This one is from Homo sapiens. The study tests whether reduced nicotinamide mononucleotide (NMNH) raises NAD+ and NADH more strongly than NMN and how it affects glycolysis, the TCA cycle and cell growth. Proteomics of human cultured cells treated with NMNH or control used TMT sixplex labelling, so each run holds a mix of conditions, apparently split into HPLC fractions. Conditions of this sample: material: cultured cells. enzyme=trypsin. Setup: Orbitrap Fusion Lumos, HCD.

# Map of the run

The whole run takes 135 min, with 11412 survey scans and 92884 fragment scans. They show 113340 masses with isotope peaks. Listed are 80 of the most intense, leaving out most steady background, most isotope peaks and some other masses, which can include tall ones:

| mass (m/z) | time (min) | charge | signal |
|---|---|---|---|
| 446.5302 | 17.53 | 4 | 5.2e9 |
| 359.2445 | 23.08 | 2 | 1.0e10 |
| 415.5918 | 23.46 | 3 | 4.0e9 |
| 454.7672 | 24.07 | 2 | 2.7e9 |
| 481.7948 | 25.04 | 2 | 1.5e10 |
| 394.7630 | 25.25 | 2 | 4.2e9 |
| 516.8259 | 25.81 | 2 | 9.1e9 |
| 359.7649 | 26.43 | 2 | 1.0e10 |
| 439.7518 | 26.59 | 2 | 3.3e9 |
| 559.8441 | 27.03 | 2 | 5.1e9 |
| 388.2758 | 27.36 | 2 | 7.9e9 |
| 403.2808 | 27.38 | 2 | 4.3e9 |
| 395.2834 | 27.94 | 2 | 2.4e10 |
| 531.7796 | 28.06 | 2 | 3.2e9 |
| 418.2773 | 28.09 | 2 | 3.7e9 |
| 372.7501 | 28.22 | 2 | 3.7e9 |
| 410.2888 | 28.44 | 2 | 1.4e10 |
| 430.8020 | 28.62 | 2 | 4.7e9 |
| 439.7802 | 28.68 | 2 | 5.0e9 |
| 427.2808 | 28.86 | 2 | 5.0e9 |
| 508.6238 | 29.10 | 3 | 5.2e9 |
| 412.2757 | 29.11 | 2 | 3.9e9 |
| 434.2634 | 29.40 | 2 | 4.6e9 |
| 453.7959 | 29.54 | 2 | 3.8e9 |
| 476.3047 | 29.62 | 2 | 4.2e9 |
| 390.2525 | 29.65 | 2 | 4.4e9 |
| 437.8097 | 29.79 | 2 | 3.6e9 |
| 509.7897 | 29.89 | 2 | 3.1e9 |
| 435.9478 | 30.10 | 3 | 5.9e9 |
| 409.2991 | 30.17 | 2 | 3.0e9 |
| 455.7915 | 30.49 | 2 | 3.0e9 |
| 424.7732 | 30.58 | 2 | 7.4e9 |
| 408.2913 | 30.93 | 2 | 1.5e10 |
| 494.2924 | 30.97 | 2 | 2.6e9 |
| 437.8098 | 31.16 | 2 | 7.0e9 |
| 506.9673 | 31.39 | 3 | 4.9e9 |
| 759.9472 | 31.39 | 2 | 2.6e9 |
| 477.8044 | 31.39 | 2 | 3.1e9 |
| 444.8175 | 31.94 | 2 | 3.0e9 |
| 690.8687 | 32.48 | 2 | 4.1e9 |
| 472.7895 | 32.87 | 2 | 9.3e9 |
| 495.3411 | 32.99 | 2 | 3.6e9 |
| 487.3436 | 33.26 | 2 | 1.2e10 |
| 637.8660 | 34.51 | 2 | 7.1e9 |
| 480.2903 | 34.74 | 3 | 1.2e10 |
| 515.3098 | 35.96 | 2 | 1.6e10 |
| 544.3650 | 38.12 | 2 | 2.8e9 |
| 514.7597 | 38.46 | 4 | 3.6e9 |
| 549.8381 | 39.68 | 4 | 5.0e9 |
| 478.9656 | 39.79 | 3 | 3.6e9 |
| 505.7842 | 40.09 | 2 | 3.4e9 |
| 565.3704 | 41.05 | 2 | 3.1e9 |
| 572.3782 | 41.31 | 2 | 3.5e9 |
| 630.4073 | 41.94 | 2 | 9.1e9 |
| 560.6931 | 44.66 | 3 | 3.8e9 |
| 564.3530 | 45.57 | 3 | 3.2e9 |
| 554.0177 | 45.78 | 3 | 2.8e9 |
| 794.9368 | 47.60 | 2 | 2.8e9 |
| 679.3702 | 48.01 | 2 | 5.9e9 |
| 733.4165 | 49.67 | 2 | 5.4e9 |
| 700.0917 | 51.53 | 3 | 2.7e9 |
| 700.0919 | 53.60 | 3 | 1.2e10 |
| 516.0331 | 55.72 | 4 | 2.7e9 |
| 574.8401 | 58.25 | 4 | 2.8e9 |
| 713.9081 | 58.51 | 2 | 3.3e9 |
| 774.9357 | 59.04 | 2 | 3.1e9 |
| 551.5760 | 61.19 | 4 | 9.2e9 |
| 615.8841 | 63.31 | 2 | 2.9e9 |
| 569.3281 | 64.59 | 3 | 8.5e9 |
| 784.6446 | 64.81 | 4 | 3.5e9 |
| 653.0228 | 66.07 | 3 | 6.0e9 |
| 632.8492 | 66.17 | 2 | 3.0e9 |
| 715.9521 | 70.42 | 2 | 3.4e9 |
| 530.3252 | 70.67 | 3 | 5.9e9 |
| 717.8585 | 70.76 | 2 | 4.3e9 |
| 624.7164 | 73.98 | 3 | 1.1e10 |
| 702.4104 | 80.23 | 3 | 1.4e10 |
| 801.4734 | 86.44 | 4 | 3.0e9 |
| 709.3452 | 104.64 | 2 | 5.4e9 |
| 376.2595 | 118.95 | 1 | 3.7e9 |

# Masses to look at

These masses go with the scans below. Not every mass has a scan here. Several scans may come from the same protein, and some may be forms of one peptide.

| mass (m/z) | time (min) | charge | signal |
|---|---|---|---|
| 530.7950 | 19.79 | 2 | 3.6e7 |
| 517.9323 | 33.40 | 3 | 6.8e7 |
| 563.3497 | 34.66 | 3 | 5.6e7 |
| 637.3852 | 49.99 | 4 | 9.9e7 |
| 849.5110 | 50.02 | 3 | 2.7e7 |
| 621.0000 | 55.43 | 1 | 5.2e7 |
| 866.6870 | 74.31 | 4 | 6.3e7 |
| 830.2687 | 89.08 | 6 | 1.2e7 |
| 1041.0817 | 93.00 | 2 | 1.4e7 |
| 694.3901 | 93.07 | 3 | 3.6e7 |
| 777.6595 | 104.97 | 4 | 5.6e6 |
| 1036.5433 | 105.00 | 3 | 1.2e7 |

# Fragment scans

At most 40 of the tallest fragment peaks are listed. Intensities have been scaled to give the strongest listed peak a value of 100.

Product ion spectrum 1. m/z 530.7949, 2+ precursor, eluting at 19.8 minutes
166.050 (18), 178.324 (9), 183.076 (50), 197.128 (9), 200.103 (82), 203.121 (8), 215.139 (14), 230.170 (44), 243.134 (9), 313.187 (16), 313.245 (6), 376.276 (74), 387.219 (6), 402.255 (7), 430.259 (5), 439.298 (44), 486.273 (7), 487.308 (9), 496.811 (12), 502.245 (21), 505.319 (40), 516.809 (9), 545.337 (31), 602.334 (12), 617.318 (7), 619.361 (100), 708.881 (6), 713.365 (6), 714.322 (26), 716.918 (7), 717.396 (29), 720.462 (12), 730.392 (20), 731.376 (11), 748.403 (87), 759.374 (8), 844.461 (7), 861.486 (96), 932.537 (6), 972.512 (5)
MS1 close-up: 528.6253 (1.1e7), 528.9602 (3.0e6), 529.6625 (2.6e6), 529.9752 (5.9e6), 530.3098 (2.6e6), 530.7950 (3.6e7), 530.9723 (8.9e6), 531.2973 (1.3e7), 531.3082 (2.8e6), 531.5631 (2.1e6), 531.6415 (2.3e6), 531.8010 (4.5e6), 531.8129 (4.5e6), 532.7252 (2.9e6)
Fragment ions:
mz,ion
376.276,y1
505.319,y2
619.361,y3
748.403,y4
861.486,y5
200.103,b2
313.187,b3
487.308,y2-H2O
602.334,y3-NH3
730.392,y4-H2O
731.376,y4-NH3
844.461,y5-NH3
972.512,y6-NH3
486.273,y6-H2O++
183.076,b2-NH3
215.139,int(LE-CO)
243.134,int(LE)
230.170,whole tag
Best match: AQLENEK[TMT6plex]
Match confidence: secure
Not ruled out: -
From: Radixin (RDX, P35241) (or a close relative)

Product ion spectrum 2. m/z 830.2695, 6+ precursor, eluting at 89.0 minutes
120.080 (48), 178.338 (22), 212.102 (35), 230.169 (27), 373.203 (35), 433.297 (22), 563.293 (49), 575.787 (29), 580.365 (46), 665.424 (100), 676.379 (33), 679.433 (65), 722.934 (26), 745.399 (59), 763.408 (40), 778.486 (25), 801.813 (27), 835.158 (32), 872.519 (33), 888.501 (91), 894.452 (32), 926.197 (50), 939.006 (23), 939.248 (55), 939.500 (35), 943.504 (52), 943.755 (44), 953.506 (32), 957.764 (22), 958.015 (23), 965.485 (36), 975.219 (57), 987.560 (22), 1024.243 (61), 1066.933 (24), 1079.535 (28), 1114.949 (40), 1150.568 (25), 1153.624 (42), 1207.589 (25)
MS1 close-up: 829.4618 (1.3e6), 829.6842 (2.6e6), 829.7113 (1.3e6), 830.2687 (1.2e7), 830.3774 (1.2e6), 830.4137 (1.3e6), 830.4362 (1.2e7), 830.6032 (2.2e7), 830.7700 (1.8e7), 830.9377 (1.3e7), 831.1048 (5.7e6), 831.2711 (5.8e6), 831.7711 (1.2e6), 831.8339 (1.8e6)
Fragment ions: none made
Best match: no reliable match

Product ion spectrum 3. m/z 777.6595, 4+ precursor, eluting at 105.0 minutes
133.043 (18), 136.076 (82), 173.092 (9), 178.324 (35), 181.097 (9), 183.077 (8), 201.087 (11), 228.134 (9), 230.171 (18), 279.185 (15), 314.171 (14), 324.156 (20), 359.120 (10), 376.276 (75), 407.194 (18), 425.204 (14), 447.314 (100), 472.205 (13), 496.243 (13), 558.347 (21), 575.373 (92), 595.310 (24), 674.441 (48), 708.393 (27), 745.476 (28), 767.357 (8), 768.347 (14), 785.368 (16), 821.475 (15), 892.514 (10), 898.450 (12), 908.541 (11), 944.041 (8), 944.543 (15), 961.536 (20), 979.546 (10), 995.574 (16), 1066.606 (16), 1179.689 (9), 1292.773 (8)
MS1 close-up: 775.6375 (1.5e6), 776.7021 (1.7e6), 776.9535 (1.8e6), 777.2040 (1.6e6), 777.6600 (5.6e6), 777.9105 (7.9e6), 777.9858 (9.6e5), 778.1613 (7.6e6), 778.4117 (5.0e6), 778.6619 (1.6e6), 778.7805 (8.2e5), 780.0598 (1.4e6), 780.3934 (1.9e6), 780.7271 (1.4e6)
Fragment ions:
mz,ion
376.276,y1
447.314,y2
575.373,y3
674.441,y4
745.476,y5
908.541,y6
995.574,y7
1066.606,y8
1179.689,y9
1292.773,y10
944.041,y16++
201.087,b2
314.171,b3
785.368,b7
898.450,b8
558.347,y3-NH3
183.077,b2-H2O
767.357,b7-H2O
768.347,b7-NH3
173.092,a2
228.134,int(LN)
324.156,int(PPE)
359.120,int(NDE)
425.204,int(PPET)
472.205,int(LNDE)
496.243,int(PPETA)
595.310,int(PPETAV)
133.043,Imm-C(cam)
136.076,Imm-Y
230.171,whole tag
944.543,y16++ isotope
Best match: EAILNDEIYC[Carbamidomethyl]PPETAVLLASYAVQAK[TMT6plex]
Match confidence: secure
Not ruled out: -
From: Radixin (RDX, P35241)

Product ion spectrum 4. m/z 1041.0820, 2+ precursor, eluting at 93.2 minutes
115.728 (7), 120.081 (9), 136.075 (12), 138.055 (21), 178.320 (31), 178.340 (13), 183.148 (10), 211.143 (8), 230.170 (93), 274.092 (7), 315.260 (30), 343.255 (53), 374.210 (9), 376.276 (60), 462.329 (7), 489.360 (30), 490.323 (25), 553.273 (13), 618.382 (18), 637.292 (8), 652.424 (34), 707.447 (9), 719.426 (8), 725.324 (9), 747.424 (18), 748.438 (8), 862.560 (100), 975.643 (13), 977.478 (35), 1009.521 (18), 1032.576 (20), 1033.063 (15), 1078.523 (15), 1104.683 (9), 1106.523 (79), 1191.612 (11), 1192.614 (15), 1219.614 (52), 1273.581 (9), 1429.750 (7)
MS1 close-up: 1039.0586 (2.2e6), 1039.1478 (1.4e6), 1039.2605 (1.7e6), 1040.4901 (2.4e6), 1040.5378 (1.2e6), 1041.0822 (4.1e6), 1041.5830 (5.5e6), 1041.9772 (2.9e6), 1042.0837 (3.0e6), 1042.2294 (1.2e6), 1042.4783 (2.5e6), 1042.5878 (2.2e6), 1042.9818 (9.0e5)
Fragment ions:
mz,ion
376.276,y1
489.360,y2
652.424,y3
862.560,y5
975.643,y6
1104.683,y7
343.255,b1
490.323,b2
618.382,b3
747.424,b4
977.478,b6
1106.523,b7
1219.614,b8
1429.750,b10
315.260,a1
462.329,a2
719.426,a4
1078.523,a7
1191.612,a8
1032.576,precursor-NH3++
183.148,int(IP-CO)
211.143,int(IP)
374.210,int(PLY)
120.081,Imm-F
136.075,Imm-Y
230.170,whole tag
1192.614,a8 isotope
Best match: [TMT6plex]-LFQEDDEIPLYLK[TMT6plex]
Match confidence: secure
Not ruled out: -
From: Cytochrome c oxidase subunit 7A2, mitochondrial (COX7A2, P14406)

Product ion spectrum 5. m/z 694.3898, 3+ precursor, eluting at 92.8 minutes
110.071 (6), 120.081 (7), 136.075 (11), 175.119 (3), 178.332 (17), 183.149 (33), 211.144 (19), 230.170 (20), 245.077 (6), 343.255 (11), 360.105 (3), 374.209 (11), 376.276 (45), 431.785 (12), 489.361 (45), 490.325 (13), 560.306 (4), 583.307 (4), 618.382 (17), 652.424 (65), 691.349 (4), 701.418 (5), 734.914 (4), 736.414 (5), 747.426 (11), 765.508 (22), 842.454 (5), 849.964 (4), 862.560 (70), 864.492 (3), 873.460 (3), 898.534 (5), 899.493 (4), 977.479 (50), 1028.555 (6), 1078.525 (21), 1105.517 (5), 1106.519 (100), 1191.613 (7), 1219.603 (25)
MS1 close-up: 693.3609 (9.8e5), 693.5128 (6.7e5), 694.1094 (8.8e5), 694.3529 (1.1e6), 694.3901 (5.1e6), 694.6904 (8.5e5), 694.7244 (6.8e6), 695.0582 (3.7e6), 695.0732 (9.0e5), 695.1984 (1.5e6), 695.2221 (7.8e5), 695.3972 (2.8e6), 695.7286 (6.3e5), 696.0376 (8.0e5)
The same neutral mass as scan 4, at another charge and at about the same time. Shared peaks include scan 4's b4, b6, b7, b8, y1, y2, y3 and y5.
Fragment ions:
mz,ion
376.276,y1
489.361,y2
652.424,y3
765.508,y4
862.560,y5
431.785,y5++
343.255,b1
490.325,b2
618.382,b3
747.426,b4
977.479,b6
1106.519,b7
1219.603,b8
1078.525,a7
1191.613,a8
183.149,int(IP-CO)
211.144,int(IP)
245.077,int(ED)
360.105,int(EDD)
374.209,int(PLY)
120.081,Imm-F
136.075,Imm-Y
230.170,whole tag
Best match: [TMT6plex]-LFQEDDEIPLYLK[TMT6plex]
Match confidence: secure
Not ruled out: -
From: Cytochrome c oxidase subunit 7A2, mitochondrial (COX7A2, P14406)

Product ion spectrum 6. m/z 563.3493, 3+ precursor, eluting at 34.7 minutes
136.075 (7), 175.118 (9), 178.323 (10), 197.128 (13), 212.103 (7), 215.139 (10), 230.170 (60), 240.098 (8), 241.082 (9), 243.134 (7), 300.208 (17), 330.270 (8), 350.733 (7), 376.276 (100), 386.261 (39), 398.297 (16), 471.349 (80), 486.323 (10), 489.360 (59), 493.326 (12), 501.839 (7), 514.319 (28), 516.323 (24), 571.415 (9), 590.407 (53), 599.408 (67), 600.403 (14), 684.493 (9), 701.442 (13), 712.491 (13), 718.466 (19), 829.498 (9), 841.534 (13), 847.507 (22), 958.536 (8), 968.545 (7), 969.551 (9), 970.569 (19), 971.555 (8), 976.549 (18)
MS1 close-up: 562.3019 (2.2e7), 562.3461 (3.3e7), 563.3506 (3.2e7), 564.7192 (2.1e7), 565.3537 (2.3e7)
Fragment ions:
mz,ion
376.276,y1
489.360,y2
590.407,y3
718.466,y4
847.507,y5
976.549,y6
471.349,b2
599.408,b3
300.208,b3++
712.491,b4
841.534,b5
970.569,b6
701.442,y4-NH3
350.733,y4-H2O++
829.498,y5-H2O
958.536,y6-H2O
571.415,a3
684.493,a4
197.128,int(TI-H2O)
215.139,int(TI)
243.134,int(IE)
486.323,int(K[TMT6plex]Q)
230.170,whole tag
Best match: LK[TMT6plex]QIEEQTIK[TMT6plex]
Match confidence: secure
Not ruled out: -
From: Radixin (RDX, P35241)

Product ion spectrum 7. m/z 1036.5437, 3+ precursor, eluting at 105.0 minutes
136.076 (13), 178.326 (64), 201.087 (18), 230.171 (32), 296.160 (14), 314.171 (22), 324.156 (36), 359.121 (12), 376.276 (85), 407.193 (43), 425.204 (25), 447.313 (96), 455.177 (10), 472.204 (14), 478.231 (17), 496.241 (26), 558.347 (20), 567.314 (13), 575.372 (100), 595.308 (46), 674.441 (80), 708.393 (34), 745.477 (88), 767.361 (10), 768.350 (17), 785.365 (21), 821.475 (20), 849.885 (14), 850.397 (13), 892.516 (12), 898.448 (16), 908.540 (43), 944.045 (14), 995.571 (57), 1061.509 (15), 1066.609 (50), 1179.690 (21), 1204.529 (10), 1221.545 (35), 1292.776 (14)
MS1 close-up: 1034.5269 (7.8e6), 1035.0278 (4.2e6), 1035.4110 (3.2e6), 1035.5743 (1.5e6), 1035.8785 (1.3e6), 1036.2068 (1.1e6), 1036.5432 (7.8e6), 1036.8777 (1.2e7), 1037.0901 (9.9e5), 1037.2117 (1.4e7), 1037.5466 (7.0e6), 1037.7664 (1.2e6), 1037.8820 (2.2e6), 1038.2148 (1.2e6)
The same neutral mass as scan 3, in a different charge state and at about the same time. The peaks in common include scan 3's y4, y5, y6, y7, y8, y9, y10 and y16++.
Fragment ions:
mz,ion
376.276,y1
447.313,y2
575.372,y3
674.441,y4
745.477,y5
908.540,y6
995.571,y7
1066.609,y8
1179.690,y9
1292.776,y10
944.045,y16++
201.087,b2
314.171,b3
785.365,b7
898.448,b8
1061.509,b9
1221.545,b10
558.347,y3-NH3
296.160,b3-H2O
767.361,b7-H2O
1204.529,b10-NH3
324.156,int(PPE)
359.121,int(NDE)
425.204,int(PPET)
472.204,int(LNDE)
496.241,int(PPETA)
595.308,int(PPETAV)
136.076,Imm-Y
230.171,whole tag
Best match: EAILNDEIYC[Carbamidomethyl]PPETAVLLASYAVQAK[TMT6plex]
Match confidence: secure
Not ruled out: -
From: Radixin (RDX, P35241)

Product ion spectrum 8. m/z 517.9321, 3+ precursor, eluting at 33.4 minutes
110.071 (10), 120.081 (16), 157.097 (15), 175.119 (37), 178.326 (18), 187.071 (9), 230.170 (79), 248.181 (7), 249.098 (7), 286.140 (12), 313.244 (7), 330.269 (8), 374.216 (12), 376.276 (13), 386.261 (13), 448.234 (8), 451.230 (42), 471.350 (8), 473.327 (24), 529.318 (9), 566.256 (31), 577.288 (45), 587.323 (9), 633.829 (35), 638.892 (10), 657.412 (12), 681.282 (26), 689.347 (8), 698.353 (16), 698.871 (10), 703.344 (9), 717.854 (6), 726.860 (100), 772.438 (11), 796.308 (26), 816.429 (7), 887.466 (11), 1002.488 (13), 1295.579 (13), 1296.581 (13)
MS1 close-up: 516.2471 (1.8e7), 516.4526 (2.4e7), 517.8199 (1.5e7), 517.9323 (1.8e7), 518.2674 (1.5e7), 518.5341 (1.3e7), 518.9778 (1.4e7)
Fragment ions:
mz,ion
175.119,y1
451.230,y3
566.256,y4
681.282,y5
796.308,y6
577.288,y7++
633.829,y8++
698.353,y9++
726.860,y10++
157.097,b2
286.140,b3
689.347,b10++
717.854,y10-H2O++
187.071,int(GE)
471.350,int(LK[TMT6plex])
657.412,int(GELK[TMT6plex])
703.344,int(K[TMT6plex]DDD)
120.081,Imm-F
230.170,whole tag
Best match: VGELK[TMT6plex]DDDFER
Match confidence: secure
Not ruled out: -
From: Dual specificity mitogen-activated protein kinase kinase 2 (MAP2K2, P36507)

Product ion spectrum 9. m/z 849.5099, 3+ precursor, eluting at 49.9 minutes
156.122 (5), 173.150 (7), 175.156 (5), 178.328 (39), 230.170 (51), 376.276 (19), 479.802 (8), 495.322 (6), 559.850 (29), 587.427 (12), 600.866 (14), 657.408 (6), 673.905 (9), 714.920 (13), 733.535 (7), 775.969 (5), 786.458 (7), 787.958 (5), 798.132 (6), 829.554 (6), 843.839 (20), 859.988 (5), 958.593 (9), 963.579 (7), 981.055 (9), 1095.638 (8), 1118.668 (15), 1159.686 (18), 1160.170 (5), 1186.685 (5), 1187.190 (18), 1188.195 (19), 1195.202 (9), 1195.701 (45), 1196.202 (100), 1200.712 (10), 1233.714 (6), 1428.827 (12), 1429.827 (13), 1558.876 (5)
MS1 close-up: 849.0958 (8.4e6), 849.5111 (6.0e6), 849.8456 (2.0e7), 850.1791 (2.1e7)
Fragment ions:
mz,ion
376.276,y1
733.535,y2
495.322,y4++
559.850,y5++
1233.714,y6
673.905,y7++
587.427,b1
829.554,b3
958.593,b4
479.802,b4++
1200.712,b6
600.866,b6++
657.408,b7++
1428.827,b8
714.920,b8++
786.458,y9-NH3++
843.839,precursor-NH3+++
230.170,whole tag
1429.827,b8 isotope
Best match: [TMT6plex]-K[TMT6plex]LEELELDEQQK[TMT6plex]K[TMT6plex]
Match confidence: secure
Not ruled out: -
From: Dual specificity mitogen-activated protein kinase kinase 2 (MAP2K2, P36507)

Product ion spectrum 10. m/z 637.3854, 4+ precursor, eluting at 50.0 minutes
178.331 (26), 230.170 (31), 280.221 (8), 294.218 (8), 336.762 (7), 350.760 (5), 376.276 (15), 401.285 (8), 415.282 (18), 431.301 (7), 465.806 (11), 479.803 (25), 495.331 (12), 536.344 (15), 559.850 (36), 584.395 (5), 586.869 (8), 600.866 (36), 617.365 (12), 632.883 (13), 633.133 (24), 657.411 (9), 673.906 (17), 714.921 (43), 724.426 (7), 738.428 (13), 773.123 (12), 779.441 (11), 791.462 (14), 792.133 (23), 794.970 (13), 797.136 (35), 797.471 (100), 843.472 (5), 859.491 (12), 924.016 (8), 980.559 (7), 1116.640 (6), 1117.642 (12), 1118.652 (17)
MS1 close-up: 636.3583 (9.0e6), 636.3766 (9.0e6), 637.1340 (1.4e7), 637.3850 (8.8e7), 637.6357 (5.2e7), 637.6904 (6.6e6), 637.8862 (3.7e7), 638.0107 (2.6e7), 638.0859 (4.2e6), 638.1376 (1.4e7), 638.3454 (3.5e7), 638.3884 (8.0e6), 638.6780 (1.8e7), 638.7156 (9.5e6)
Same neutral mass as scan 9, in a different charge state and at about the same time. Recurring here: scan 9's b4++, b6++, b7++, b8++, y1, y4++, y5++ and y7++.
Fragment ions:
mz,ion
376.276,y1
431.301,y3++
495.331,y4++
559.850,y5++
617.365,y6++
673.906,y7++
738.428,y8++
794.970,y9++
859.491,y10++
924.016,y11++
980.559,y12++
294.218,b1++
350.760,b2++
415.282,b3++
479.803,b4++
536.344,b5++
600.866,b6++
657.411,b7++
714.921,b8++
779.441,b9++
843.472,b10++
724.426,b12+++
632.883,precursor-H2O++++
633.133,precursor-NH3++++
230.170,whole tag
Best match: [TMT6plex]-K[TMT6plex]LEELELDEQQK[TMT6plex]K[TMT6plex]
Match confidence: secure
Not ruled out: -
From: Dual specificity mitogen-activated protein kinase kinase 2 (MAP2K2, P36507)

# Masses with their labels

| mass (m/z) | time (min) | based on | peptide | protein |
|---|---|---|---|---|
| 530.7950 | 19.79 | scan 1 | AQLENEK[TMT6plex] | RDX (or a close relative) |
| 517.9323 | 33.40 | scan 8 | VGELK[TMT6plex]DDDFER | MAP2K2 |
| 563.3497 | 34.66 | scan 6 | LK[TMT6plex]QIEEQTIK[TMT6plex] | RDX |
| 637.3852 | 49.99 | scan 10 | [TMT6plex]-K[TMT6plex]LEELELDEQQK[TMT6plex]K[TMT6plex] | MAP2K2 |
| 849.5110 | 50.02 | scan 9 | [TMT6plex]-K[TMT6plex]LEELELDEQQK[TMT6plex]K[TMT6plex] | MAP2K2 |
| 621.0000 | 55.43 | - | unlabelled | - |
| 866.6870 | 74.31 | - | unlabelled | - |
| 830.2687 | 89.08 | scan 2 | unlabelled | - |
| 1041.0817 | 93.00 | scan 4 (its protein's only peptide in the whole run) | [TMT6plex]-LFQEDDEIPLYLK[TMT6plex] | COX7A2 (rests on one peptide) |
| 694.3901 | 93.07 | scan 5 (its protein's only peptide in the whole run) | [TMT6plex]-LFQEDDEIPLYLK[TMT6plex] | COX7A2 (rests on one peptide) |
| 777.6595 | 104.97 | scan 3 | EAILNDEIYC[Carbamidomethyl]PPETAVLLASYAVQAK[TMT6plex] | RDX |
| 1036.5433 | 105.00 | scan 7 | EAILNDEIYC[Carbamidomethyl]PPETAVLLASYAVQAK[TMT6plex] | RDX |

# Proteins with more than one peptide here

- Scans 1, 3, 6 and 7: 3 peptides of Radixin (RDX, P35241). These scans cover residues 108-133, 321-327 and 351-360 of its 583 residues. 1 of the peptides could also come from a close relative.
- Scans 8, 9 and 10: 2 peptides of Dual specificity mitogen-activated protein kinase kinase 2 (MAP2K2, P36507). These scans cover residues 40-52 and 64-74 of its 400 residues.